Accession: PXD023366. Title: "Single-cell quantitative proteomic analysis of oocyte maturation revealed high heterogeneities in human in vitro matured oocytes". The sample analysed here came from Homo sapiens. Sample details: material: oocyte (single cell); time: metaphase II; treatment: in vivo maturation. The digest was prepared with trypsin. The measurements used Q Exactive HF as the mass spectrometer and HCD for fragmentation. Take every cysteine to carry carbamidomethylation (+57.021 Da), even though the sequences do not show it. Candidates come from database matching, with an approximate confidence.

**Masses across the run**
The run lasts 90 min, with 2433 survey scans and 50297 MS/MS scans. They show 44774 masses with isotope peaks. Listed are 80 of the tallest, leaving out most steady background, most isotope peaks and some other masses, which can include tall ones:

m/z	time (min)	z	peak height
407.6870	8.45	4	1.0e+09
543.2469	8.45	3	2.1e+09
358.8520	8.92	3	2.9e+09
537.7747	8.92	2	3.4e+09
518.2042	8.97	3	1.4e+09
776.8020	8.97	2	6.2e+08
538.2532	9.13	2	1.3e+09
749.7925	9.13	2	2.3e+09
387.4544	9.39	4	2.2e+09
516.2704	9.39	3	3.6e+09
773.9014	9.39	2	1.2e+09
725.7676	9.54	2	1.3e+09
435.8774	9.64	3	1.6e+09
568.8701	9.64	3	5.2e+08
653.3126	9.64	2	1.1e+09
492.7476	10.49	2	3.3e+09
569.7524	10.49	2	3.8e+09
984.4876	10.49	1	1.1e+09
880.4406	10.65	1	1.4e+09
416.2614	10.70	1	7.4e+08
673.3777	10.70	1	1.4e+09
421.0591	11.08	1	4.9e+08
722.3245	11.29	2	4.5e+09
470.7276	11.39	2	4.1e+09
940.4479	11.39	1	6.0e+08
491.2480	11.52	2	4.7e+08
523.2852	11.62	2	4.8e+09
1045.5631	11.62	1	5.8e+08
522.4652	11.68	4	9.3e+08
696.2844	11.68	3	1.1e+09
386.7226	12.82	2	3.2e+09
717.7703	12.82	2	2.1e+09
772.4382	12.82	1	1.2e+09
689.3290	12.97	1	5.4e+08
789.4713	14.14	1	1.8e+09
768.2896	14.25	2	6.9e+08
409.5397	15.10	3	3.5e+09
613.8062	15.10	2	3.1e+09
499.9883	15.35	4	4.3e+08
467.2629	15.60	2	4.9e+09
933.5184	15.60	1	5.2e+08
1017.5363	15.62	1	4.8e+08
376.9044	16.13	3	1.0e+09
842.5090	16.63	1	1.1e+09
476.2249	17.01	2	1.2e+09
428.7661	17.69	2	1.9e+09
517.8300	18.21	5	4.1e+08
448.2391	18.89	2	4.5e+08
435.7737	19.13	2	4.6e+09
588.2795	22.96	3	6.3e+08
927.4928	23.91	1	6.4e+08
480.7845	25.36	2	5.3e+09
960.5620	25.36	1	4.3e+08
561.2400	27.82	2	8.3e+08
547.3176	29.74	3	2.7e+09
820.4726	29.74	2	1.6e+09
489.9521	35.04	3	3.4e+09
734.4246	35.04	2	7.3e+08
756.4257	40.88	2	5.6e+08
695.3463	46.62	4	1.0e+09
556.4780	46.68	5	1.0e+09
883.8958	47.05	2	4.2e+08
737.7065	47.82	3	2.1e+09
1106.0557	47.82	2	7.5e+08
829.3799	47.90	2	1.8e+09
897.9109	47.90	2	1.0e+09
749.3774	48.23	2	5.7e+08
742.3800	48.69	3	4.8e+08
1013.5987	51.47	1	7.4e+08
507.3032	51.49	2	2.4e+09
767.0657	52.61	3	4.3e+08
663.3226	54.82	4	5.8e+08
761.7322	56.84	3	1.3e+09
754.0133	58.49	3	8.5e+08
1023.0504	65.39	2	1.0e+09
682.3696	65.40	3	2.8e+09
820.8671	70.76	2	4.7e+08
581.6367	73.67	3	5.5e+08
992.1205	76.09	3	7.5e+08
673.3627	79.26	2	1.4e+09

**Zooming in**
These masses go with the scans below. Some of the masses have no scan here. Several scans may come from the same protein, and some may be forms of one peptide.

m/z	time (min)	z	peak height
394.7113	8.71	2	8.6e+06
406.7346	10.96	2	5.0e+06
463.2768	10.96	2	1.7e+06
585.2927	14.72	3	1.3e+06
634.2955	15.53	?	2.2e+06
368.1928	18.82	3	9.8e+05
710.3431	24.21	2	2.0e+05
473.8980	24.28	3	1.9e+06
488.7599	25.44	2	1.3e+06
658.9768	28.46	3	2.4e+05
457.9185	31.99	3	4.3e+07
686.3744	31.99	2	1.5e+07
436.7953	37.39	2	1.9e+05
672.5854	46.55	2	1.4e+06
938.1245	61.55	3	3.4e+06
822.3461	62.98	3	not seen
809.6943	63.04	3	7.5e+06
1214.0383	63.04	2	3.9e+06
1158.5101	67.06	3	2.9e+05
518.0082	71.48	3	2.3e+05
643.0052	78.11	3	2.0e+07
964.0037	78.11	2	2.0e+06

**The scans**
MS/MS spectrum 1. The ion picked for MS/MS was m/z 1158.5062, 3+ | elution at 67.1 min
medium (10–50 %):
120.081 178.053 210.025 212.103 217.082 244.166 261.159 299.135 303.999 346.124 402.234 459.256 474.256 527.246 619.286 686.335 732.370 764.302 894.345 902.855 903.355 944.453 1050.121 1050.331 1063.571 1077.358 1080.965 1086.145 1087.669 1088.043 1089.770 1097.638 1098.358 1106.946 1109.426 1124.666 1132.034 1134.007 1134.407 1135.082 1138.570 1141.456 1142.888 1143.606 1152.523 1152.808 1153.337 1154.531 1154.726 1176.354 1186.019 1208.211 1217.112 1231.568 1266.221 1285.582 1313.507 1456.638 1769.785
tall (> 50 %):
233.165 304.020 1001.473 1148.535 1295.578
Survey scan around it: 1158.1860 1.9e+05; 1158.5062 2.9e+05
What it could be:
  LFPN(+0.98)SLDQTDMHGDSEYNIM(+15.99)FGPDICGPGTK [low]
  LFPNSLDQTDMHGDSEYN(+0.98)IM(+15.99)FGPDICGPGTK [very low]
  LFPNSLDQTDMHGDSEYNIM(+15.99)FGPDICGPGTK selected as M+1 [very low]
What each peak is (top candidate): Imm-F (120.08) | internal-GPG (212.10) | a_2 (233.17) | b_2 (261.16) | y_4 (402.23) | y_5 (459.26) | y_6 (619.29) | y_7 (732.37) | y_9 (944.45) | y_10 (1001.47) | b_19-H2O++ (1080.97) | y_11 (1148.54) | y_12-CH4SO (1231.57) | y_12 (1295.58)

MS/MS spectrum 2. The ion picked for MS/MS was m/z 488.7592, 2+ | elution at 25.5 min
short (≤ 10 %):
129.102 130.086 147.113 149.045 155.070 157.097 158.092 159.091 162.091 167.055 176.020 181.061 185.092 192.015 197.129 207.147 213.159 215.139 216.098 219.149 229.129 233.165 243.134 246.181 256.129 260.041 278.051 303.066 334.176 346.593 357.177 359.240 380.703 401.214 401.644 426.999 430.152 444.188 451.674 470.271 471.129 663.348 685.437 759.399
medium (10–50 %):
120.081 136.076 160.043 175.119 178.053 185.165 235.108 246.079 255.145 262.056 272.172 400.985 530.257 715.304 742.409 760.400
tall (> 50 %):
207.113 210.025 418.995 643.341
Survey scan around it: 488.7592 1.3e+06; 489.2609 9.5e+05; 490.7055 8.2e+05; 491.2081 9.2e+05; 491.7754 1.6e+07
What it could be:
  SFVLEEPR [high]
What each peak is: Imm-F (120.08) | y_1-NH3 (158.09) | y_1 (175.12) | internal-VL-CO (185.17) | a_2 (207.11) | internal-VL (213.16) | internal-LE-CO (215.14) | b_2 (235.11) | internal-LE (243.13) | y_2-NH3 (255.15) | y_2 (272.17) | b_3 (334.18) | y_3 (401.21) | y_4 (530.26) | y_5 (643.34) | y_6 (742.41)

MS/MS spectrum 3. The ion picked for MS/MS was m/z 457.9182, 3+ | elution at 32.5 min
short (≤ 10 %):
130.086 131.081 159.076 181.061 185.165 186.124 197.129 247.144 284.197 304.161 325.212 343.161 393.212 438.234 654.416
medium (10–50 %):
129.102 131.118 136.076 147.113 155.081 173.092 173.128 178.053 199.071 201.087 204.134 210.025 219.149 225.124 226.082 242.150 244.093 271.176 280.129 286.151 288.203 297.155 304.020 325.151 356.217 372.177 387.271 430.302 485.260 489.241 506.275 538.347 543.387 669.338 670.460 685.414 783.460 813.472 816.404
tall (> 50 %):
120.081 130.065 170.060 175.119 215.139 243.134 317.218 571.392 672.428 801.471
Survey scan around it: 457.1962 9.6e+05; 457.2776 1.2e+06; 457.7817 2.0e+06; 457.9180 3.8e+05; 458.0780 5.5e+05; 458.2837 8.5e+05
What it could be:
  AESASLQFHILR [high]
What each peak is: Imm-F (120.08) | a_2 (173.09) | y_1 (175.12) | b_2 (201.09) | y_2-NH3 (271.18) | y_2 (288.20) | y_4 (538.35) | y_5 (685.41) | y_6 (813.47)
Likely co-fragmented peptide: IEELILGK, 2+, precursor 457.78. Ions: y_1 (147.11) | y_2 (204.13) | b_2 (243.13) | y_3 (317.22) | b_3 (372.18) | y_4 (430.30) | b_4 (485.26) | y_5 (543.39) | y_6 (672.43) | y_7 (801.47)

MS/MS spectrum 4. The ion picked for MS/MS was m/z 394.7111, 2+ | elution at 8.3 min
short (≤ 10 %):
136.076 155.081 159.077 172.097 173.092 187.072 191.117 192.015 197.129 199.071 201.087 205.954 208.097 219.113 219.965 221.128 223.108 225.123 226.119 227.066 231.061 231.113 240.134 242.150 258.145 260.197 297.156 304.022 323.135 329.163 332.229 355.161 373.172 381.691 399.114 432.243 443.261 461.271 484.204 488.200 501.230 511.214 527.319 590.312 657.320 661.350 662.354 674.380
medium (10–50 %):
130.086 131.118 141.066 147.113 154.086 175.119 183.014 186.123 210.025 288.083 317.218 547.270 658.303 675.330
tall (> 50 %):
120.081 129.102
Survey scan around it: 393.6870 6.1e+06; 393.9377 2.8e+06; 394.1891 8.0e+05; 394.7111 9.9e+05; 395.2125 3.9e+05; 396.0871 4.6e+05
What it could be:
  LQDDGIK [high]
What each peak is: y_1-H2O (129.10) | y_1-NH3 (130.09) | y_1 (147.11) | b_2-NH3 (225.12) | b_2 (242.15) | y_2 (260.20) | internal-DDG (288.08) | y_3 (317.22) | y_6-H2O++ (329.16) | y_4 (432.24) | b_5-H2O (511.21) | y_5 (547.27) | y_6-H2O (657.32) | y_6-NH3 (658.30) | y_6 (675.33)

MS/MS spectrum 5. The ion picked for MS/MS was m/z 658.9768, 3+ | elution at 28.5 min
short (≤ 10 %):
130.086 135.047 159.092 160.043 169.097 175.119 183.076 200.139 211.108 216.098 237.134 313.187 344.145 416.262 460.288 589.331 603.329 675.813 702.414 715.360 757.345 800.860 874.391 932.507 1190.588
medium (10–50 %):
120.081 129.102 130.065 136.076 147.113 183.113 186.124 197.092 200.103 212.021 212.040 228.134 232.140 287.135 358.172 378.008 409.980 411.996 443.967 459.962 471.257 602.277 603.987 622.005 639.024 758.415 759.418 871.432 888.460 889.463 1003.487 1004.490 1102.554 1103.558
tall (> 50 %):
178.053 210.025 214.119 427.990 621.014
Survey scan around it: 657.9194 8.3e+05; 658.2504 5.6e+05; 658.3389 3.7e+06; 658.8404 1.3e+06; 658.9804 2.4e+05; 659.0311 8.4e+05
What it could be:
  LNFSYCEETEIEGQKK [fairly high]
What each peak is: Imm-F (120.08) | y_1-H2O (129.10) | y_1-NH3 (130.09) | Imm-Y (136.08) | y_1 (147.11) | a_2 (200.14) | b_2-NH3 (211.11) | b_2 (228.13) | b_3-NH3 (358.17) | y_4 (460.29) | y_5 (589.33) | y_11++ (675.81) | y_6 (702.41) | y_12++ (757.35) | y_13++ (800.86) | y_14++ (874.39) | y_8 (932.51) | y_10 (1190.59)

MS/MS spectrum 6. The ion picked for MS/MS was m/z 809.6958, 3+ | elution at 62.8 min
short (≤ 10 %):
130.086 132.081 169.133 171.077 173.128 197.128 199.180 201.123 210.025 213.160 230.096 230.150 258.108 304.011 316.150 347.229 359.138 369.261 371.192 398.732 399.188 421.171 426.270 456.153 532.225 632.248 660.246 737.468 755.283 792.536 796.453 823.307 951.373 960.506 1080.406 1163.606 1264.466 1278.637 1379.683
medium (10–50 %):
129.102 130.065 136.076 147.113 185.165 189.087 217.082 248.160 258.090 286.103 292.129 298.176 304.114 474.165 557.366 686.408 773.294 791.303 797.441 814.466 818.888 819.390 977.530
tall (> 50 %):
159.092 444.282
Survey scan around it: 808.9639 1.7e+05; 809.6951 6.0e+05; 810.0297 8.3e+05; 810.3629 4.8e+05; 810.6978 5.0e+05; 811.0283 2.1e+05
What it could be:
  SESLDDGSPCTDWYQELPVTK [high]
What each peak is: y_1-H2O (129.10) | y_1-NH3 (130.09) | Imm-Y (136.08) | y_1 (147.11) | Imm-W (159.09) | internal-PV-CO (169.13) | internal-SL-CO (173.13) | a_2 (189.09) | internal-PV (197.13) | internal-SL (201.12) | b_2 (217.08) | internal-PC-CO (230.10) | y_2-H2O (230.15) | y_2 (248.16) | internal-PC (258.09) | internal-QE (258.11) | b_3-H2O (286.10) | internal-YQ (292.13) | internal-PVT (298.18) | b_3 (304.11) | internal-SLD (316.15) | y_3 (347.23) | internal-PCT (359.14) | internal-QEL (371.19) | y_7-H2O++ (398.73) | b_4-H2O (399.19) | internal-YQE (421.17) | y_4-H2O (426.27) | y_4 (444.28) | internal-PCTD (474.17) | b_5 (532.23) | y_5 (557.37) | internal-PCTDW (660.25) | y_6 (686.41) | b_8-H2O (773.29) | b_8 (791.30) | y_7-H2O (796.45) | y_7-NH3 (797.44) | y_7 (814.47) | y_13++ (818.89) | y_13++ iso1 (819.39) | internal-PCTDWY (823.31) | y_8-NH3 (960.51) | y_8 (977.53) | y_9 (1163.61) | b_12 (1264.47) | y_10 (1278.64) | y_11 (1379.68)

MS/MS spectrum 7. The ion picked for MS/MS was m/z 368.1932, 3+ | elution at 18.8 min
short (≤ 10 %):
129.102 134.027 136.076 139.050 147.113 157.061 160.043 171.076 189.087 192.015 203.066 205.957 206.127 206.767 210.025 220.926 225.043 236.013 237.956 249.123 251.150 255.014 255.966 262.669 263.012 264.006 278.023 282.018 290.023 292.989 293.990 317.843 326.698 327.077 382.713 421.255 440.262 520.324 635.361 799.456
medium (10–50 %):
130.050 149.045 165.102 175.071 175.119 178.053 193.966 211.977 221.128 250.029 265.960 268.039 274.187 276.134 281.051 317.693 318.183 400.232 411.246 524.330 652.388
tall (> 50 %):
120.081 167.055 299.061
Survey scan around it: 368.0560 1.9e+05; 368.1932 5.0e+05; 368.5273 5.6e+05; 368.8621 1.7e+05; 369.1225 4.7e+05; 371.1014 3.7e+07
What it could be:
  DSTFQLHVR [high]
What each peak is: Imm-F (120.08) | a_2 (175.07) | y_1 (175.12) | b_2 (203.07) | y_3++ (206.13) | y_4++ (262.67) | y_2 (274.19) | y_5-NH3++ (318.18) | y_5++ (326.70) | y_6++ (400.23) | y_3 (411.25) | y_4 (524.33) | y_5-NH3 (635.36) | y_5 (652.39) | y_6 (799.46)

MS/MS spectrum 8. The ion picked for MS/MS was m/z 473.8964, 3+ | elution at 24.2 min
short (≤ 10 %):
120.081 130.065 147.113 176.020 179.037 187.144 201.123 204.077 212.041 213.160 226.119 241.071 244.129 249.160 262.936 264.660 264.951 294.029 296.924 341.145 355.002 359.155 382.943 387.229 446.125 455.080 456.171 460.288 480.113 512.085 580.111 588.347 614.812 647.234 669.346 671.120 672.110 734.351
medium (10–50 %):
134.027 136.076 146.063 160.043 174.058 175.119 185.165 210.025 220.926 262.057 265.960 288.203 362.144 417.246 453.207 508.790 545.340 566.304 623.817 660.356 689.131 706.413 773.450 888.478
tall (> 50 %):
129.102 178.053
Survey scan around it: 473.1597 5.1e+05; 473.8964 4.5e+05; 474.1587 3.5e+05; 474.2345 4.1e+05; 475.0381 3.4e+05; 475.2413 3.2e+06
What it could be:
  (+42.01)-MDDKDIDKELR [high]
What each peak is: a_1 (146.06) | b_1 (174.06) | y_1 (175.12) | y_4-NH3++ (264.66) | y_2 (288.20) | internal-DDK (359.16) | y_6++ (387.23) | y_3 (417.25) | y_8++ (508.79) | y_4 (545.34) | y_9++ (566.30) | y_10-H2O++ (614.81) | y_10++ (623.82) | b_5 (647.23) | y_6 (773.45) | y_7 (888.48)

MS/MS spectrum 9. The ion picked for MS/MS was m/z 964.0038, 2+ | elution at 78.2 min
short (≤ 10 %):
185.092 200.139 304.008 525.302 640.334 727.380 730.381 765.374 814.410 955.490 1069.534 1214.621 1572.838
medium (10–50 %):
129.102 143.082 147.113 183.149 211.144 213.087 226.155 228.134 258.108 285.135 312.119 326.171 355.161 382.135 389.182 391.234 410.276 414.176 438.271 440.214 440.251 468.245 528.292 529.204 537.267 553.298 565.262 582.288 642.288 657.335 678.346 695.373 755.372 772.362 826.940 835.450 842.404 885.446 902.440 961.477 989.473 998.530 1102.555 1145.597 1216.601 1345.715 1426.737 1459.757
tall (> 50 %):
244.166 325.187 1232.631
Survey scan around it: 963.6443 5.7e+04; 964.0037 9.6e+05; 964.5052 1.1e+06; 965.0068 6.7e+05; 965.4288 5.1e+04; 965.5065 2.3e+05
What it could be:
  AADPLNLSFLLDEHFPK [high]
What each peak is: y_1-H2O (129.10) | b_2 (143.08) | y_1 (147.11) | internal-PL-CO (183.15) | internal-DP-CO (185.09) | internal-LN-CO (200.14) | internal-PL (211.14) | internal-DP (213.09) | y_2-H2O (226.16) | internal-LN (228.13) | y_2 (244.17) | b_3 (258.11) | internal-HF (285.14) | internal-PLN (325.19) | internal-DPL (326.17) | b_4 (355.16) | internal-DEH (382.14) | y_3 (391.23) | internal-EHF (414.18) | internal-PLNL (438.27) | internal-DPLN (440.21) | a_5 (440.25) | b_5 (468.25) | internal-PLNLS (525.30) | y_4 (528.29) | internal-DEHF (529.20) | b_6-NH3 (565.26) | b_6 (582.29) | y_5 (657.34) | b_7-NH3 (678.35) | b_7 (695.37) | y_12++ (730.38) | b_8-NH3 (765.37) | y_6 (772.36) | y_14-NH3++ (826.94) | y_14++ (835.45) | y_7 (885.45) | precursor-NH3++ (955.49) | y_8 (998.53) | y_9 (1145.60) | y_10-H2O (1214.62) | y_10 (1232.63) | y_11 (1345.72) | y_12 (1459.76) | y_13 (1572.84)

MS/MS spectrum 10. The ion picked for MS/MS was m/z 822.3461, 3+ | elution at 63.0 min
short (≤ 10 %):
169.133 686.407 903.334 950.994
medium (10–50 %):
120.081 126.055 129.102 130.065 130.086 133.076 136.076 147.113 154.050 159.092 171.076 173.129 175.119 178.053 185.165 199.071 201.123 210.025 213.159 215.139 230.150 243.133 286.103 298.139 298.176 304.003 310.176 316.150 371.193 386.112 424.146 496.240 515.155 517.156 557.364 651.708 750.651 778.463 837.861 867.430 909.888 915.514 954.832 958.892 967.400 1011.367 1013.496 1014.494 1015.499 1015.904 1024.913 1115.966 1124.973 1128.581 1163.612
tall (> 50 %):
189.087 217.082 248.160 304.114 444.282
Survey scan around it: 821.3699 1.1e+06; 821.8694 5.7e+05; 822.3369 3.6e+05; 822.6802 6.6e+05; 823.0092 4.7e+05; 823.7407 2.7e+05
Against scan 6, this peptide measures about 37.95 Da heavier. Recurring here: that scan's b_2, b_3, y_1, y_2, y_4, y_5, y_6 and y_9. Shifted by that mass, divided by the ion's charge: scan 6's y_13++ to 837.86.
What it could be:
  SESLDDGSPCTDWYQELPVTK with a potassium ion in place of a proton (+37.956 Da) (unlocalised) [fairly high]
What each peak is: y_1-H2O (129.10) | y_1-NH3 (130.09) | Imm-Y (136.08) | y_1 (147.11) | Imm-W (159.09) | internal-SL-CO (173.13) | a_2 (189.09) | b_2-H2O (199.07) | internal-SL (201.12) | internal-EL-CO (215.14) | b_2 (217.08) | y_2-H2O (230.15) | internal-EL (243.13) | y_2 (248.16) | b_3-H2O (286.10) | internal-SLD-H2O (298.14) | internal-PVT (298.18) | b_3 (304.11) | internal-SLD (316.15) | internal-QEL (371.19) | y_4 (444.28) | y_5 (557.36) | y_6 (686.41) | y_13++ (837.86) | y_15++ (909.89) | y_16-NH3++ (958.89) | y_16++ (967.40) | y_17-H2O++ (1015.90) | y_17++ (1024.91) | y_19-H2O++ (1115.97) | y_19++ (1124.97) | y_9 (1163.61)

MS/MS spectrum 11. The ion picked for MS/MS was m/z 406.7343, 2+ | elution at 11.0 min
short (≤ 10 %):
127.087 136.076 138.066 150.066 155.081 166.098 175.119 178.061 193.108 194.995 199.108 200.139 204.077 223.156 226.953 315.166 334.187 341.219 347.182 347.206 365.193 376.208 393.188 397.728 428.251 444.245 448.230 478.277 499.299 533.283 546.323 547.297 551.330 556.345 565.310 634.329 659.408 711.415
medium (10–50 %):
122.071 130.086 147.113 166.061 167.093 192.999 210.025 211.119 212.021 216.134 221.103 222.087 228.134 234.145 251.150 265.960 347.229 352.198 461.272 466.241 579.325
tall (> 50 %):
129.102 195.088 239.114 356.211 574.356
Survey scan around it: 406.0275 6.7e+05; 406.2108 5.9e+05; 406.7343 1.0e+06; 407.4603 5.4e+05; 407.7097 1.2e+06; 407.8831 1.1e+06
What it could be:
  THLNLSK [high]
What each peak is: y_1-H2O (129.10) | y_1-NH3 (130.09) | y_1 (147.11) | internal-LN-CO (200.14) | a_2 (211.12) | y_2-H2O (216.13) | b_2-H2O (221.10) | internal-HL-CO (223.16) | internal-LN (228.13) | y_2 (234.15) | b_2 (239.11) | internal-HL (251.15) | internal-NLS (315.17) | b_3-H2O (334.19) | internal-LNL (341.22) | y_6-H2O++ (347.21) | y_3 (347.23) | b_3 (352.20) | y_6++ (356.21) | internal-HLN (365.19) | precursor-H2O++ (397.73) | internal-LNLS (428.25) | y_4-NH3 (444.25) | b_4-H2O (448.23) | y_4 (461.27) | b_4 (466.24) | internal-HLNL (478.28) | a_5 (551.33) | y_5-H2O (556.35) | y_5 (574.36) | b_5 (579.33) | y_6 (711.42)

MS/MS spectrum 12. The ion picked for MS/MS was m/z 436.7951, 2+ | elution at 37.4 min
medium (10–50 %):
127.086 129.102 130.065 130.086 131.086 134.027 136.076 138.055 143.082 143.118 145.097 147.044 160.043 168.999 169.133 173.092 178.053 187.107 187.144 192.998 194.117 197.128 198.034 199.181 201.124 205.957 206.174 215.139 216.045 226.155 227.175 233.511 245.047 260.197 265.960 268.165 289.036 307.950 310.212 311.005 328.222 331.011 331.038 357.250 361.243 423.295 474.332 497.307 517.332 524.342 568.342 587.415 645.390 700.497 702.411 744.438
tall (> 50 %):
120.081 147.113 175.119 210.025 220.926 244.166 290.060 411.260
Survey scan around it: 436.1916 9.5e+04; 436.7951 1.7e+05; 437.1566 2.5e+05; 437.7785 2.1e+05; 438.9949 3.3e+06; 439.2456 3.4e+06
What it could be:
  ATLLITIK [high]
What each peak is: y_1-H2O (129.10) | y_1-NH3 (130.09) | a_2 (145.10) | y_1 (147.11) | b_2 (173.09) | y_2 (260.20) | b_3-H2O (268.17) | internal-TLL-H2O (310.21) | internal-TLL (328.22) | y_3 (361.24) | y_4 (474.33) | y_5 (587.42) | y_6 (700.50)

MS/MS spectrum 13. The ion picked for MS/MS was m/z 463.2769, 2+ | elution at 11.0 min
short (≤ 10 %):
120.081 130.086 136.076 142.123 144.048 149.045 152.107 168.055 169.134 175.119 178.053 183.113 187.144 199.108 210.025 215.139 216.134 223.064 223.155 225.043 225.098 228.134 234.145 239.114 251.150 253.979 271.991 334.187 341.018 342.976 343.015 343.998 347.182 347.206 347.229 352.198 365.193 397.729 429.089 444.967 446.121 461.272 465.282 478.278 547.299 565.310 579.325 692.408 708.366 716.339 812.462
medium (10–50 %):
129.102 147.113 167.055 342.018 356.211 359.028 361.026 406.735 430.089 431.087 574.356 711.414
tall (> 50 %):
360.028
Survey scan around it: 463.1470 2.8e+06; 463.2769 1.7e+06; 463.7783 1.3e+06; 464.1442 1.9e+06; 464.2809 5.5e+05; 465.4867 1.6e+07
Compared with scan 11, the neutral mass is about 113.09 Da heavier. The two peak together, so the shorter may have broken off the longer in the ion source. Recurring here: scan 11's y_1, y_2, y_3, y_4, y_5, y_6 and y_6++. Shifted by that mass: that scan's b_2 to 352.20 (b_3 here), b_3 to 465.28 (b_4 here), b_4 to 579.33 (b_5 here), b_5 to 692.41 (b_6 here).
What it could be:
  LTHLNLSK [high]
What each peak is: y_1-H2O (129.10) | y_1-NH3 (130.09) | y_1 (147.11) | a_2 (187.14) | b_2 (215.14) | y_2-H2O (216.13) | y_2 (234.15) | b_3-H2O (334.19) | y_6-H2O++ (347.21) | y_3 (347.23) | b_3 (352.20) | y_6++ (356.21) | internal-HLN (365.19) | y_7-H2O++ (397.73) | y_7++ (406.74) | y_4 (461.27) | b_4 (465.28) | internal-HLNL (478.28) | y_5 (574.36) | b_5 (579.33) | b_6 (692.41) | y_6 (711.41) | y_7 (812.46)

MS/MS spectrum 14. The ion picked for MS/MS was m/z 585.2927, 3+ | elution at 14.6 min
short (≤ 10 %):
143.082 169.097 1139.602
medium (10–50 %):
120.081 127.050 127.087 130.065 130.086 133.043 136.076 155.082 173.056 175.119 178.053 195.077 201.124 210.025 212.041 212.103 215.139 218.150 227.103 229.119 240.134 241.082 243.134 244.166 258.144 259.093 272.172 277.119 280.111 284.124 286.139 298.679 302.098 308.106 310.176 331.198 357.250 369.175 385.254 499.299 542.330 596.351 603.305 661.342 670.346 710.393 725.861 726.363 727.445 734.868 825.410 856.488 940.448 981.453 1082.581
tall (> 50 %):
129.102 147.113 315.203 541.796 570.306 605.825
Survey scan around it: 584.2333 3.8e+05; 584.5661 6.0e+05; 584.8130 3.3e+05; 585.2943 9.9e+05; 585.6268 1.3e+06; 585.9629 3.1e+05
What it could be:
  GDLEEAGPEEGKGGLPAK [high]
What each peak is: internal-GP-CO (127.09) | y_1-H2O (129.10) | y_1-NH3 (130.09) | y_1 (147.11) | internal-GP (155.08) | internal-PA (169.10) | b_2 (173.06) | y_2-NH3 (201.12) | internal-LE-CO (215.14) | y_2 (218.15) | internal-PE (227.10) | internal-DL (229.12) | internal-EE-H2O (241.08) | internal-LE (243.13) | a_3 (258.14) | internal-EE (259.09) | internal-GPE (284.12) | b_3 (286.14) | y_3 (315.20) | y_11++ (541.80) | y_6 (542.33) | y_12++ (570.31) | y_13++ (605.83) | y_14-H2O++ (661.34) | y_14++ (670.35) | y_15-H2O++ (725.86) | y_15-H2O++ iso1 (726.36) | y_8 (727.45) | y_15++ (734.87) | y_9 (856.49) | y_11 (1082.58) | y_12 (1139.60)

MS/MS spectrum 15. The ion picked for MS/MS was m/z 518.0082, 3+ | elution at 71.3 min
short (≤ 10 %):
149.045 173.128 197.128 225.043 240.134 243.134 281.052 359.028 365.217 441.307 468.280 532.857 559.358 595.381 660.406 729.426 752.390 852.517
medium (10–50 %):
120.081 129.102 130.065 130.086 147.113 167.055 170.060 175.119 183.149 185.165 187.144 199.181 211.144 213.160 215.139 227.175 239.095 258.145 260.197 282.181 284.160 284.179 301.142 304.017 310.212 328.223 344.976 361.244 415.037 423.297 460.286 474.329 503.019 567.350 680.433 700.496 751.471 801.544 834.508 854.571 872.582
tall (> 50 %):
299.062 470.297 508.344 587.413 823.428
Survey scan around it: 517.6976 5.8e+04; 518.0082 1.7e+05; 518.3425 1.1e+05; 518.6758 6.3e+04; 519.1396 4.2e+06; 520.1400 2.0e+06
Compared with scan 12, this peptide measures about 679.43 Da heavier. Recurring here: that scan's y_1, y_2, y_3, y_4, y_5 and y_6. Shifted by that mass: scan 12's b_2 to 852.52 (b_8 here).
What it could be:
  KELVPLATLLITIK [high]
What each peak is: y_1-H2O (129.10) | y_1-NH3 (130.09) | y_1 (147.11) | internal-PL-CO (183.15) | internal-LV-CO (185.17) | internal-TL-CO (187.14) | internal-VP (197.13) | internal-LL-CO (199.18) | internal-PL (211.14) | internal-LV (213.16) | internal-TL (215.14) | internal-LL (227.18) | b_2-H2O (240.13) | internal-EL (243.13) | b_2 (258.15) | y_2 (260.20) | internal-PLA (282.18) | b_5++ (284.18) | internal-LVP (310.21) | internal-TLL (328.22) | y_3 (361.24) | internal-LVPL (423.30) | internal-TLLI (441.31) | b_4 (470.30) | y_4 (474.33) | y_10-H2O++ (532.86) | b_5 (567.35) | y_5 (587.41) | b_6 (680.43) | y_6 (700.50) | b_7 (751.47) | y_7 (801.54) | b_8-H2O (834.51) | b_8 (852.52) | y_8-H2O (854.57) | y_8 (872.58)

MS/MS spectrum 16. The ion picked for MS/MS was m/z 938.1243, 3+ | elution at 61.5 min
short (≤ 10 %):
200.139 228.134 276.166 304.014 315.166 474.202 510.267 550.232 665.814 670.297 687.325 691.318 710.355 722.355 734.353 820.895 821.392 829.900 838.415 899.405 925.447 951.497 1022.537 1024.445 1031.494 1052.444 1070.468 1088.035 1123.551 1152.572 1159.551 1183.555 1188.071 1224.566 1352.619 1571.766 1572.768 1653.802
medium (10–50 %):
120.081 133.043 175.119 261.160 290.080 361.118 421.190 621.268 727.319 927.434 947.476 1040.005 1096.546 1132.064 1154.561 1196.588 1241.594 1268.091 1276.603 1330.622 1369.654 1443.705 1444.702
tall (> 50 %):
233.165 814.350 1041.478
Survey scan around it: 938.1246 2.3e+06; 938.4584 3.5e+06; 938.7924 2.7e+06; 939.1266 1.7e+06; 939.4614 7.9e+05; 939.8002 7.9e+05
What it could be:
  FLCEALGRPDGNLQSLNLSGCSFTR [high]
What each peak is: Imm-F (120.08) | Imm-C(cam) (133.04) | y_1 (175.12) | internal-NL-CO (200.14) | internal-NL (228.13) | a_2 (233.17) | b_2 (261.16) | y_2 (276.17) | internal-CE (290.08) | internal-SLN (315.17) | internal-CEA (361.12) | b_3 (421.19) | internal-LCEA (474.20) | y_4 (510.27) | b_4 (550.23) | b_5 (621.27) | b_12++ (665.81) | y_5 (670.30) | b_13++ (722.36) | y_6 (727.32) | b_6 (734.35) | y_7 (814.35) | b_15-H2O++ (820.90) | b_15-NH3++ (821.39) | b_15++ (829.90) | y_8 (927.43) | b_8 (947.48) | y_9-NH3 (1024.45) | y_19-NH3++ (1031.49) | y_19++ (1040.01) | y_9 (1041.48) | y_20-NH3++ (1088.04) | y_20++ (1096.55) | y_21-NH3++ (1123.55) | y_21++ (1132.06) | y_10 (1154.56) | b_10 (1159.55) | y_22-NH3++ (1188.07) | y_22++ (1196.59) | y_11-NH3 (1224.57) | y_11 (1241.59) | y_23-NH3++ (1268.09) | y_23++ (1276.60) | b_12 (1330.62) | y_12-NH3 (1352.62) | y_12 (1369.65) | b_13 (1443.71) | b_13 iso1 (1444.70) | b_14 (1571.77) | b_14 iso1 (1572.77) | y_15 (1653.80)

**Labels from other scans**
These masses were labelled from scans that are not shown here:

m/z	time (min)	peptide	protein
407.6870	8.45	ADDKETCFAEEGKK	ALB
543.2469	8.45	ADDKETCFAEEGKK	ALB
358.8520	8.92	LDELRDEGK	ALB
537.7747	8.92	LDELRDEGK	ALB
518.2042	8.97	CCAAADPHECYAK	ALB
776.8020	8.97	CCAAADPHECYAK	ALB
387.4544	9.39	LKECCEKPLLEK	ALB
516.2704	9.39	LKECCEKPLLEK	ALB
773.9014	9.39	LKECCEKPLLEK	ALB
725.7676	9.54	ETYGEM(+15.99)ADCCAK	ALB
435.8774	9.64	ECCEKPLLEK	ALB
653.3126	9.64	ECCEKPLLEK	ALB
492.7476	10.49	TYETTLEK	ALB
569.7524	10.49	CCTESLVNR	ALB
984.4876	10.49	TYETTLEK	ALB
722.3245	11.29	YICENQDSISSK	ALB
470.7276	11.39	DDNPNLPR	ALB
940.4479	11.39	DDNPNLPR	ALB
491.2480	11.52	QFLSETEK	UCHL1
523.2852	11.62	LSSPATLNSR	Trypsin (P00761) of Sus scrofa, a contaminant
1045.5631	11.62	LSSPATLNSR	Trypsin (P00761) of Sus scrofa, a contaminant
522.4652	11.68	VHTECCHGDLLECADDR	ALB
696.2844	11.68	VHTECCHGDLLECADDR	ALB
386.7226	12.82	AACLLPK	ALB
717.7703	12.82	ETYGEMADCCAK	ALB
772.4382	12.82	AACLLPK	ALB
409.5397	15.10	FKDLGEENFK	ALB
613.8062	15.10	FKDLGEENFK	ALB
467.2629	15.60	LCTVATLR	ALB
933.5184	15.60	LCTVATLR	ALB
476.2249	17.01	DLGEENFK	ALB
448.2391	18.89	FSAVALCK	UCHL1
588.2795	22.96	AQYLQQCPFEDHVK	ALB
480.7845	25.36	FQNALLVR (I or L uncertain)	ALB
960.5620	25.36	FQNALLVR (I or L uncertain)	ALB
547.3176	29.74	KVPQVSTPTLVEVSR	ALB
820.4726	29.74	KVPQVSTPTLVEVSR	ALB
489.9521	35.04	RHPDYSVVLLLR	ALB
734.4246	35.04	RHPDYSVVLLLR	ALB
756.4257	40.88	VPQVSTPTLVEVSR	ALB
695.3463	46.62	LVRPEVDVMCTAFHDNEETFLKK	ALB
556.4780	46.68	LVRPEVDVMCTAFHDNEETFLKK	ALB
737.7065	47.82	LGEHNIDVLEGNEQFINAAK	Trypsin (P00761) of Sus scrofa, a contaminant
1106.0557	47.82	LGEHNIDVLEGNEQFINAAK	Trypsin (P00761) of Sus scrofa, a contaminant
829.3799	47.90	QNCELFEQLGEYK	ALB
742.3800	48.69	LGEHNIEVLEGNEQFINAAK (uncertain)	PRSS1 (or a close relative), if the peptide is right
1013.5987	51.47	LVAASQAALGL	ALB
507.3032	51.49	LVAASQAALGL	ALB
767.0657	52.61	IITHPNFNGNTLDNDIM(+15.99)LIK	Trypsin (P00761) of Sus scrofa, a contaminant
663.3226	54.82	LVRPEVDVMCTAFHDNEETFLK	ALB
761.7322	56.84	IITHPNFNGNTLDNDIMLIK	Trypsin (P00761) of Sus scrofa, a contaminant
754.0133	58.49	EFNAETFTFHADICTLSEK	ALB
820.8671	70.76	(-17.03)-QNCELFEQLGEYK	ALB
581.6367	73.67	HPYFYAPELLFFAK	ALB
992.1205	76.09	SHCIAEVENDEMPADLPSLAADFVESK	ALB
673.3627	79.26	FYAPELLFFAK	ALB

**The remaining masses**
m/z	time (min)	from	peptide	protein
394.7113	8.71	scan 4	LQDDGIK	NLRP13
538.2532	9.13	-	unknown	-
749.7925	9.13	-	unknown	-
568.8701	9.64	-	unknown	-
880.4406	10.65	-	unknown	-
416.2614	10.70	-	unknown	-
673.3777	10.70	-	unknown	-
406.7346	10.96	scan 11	THLNLSK	NLRP13
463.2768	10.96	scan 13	LTHLNLSK	NLRP13
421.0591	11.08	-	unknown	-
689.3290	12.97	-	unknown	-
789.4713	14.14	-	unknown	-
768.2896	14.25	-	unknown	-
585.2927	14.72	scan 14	GDLEEAGPEEGKGGLPAK	WEE2
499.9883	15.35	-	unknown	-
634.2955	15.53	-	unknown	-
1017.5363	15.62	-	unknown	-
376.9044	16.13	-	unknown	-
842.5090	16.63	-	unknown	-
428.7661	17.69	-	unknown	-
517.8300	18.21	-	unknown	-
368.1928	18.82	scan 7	DSTFQLHVR	ZP1
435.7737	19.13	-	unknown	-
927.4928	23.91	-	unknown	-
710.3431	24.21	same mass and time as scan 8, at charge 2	(+42.01)-MDDKDIDKELR	WEE2
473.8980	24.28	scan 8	(+42.01)-MDDKDIDKELR	WEE2
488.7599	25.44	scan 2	SFVLEEPR	NLRP13
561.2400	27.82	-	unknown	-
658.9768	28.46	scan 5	LNFSYCEETEIEGQKK	WEE2
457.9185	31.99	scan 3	AESASLQFHILR	NLRP13
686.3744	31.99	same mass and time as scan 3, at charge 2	AESASLQFHILR	NLRP13
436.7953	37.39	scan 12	ATLLITIK	NLRP13
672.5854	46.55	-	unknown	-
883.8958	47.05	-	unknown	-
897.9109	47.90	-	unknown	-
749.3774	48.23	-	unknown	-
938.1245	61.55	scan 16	FLCEALGRPDGNLQSLNLSGCSFTR	NLRP13
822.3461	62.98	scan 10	SESLDDGSPCTDWYQELPVTK and a potassium ion in place of a proton (+37.956 Da), position not fixed by the fragments	NLRP13
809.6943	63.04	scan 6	SESLDDGSPCTDWYQELPVTK	NLRP13
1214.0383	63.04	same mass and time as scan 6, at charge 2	SESLDDGSPCTDWYQELPVTK	NLRP13
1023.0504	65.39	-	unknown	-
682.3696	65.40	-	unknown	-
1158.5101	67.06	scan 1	LFPN(+0.98)SLDQTDMHGDSEYNIM(+15.99)FGPDICGPGTK (only a guess)	CALR, if the peptide is right
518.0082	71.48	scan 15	KELVPLATLLITIK	NLRP13
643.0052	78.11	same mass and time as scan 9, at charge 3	AADPLNLSFLLDEHFPK	NLRP13
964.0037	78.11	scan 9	AADPLNLSFLLDEHFPK	NLRP13

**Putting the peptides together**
- Scans 2, 3, 4, 6, 9, 10, 11, 12, 13, 15 and 16: 10 peptides of NACHT, LRR and PYD domains-containing protein 13 (NLRP13, Q86W25). These scans cover residues 62-78, 323-343, 351-364, 547-554, 626-637, 850-856, 897-904 and 914-938 of its 1043 residues.
- Scans 5, 8 and 14: 3 peptides of Wee1-like protein kinase 2 (WEE2, P0C1S8). These scans cover residues 1-11, 14-29 and 178-195 of its 567 residues.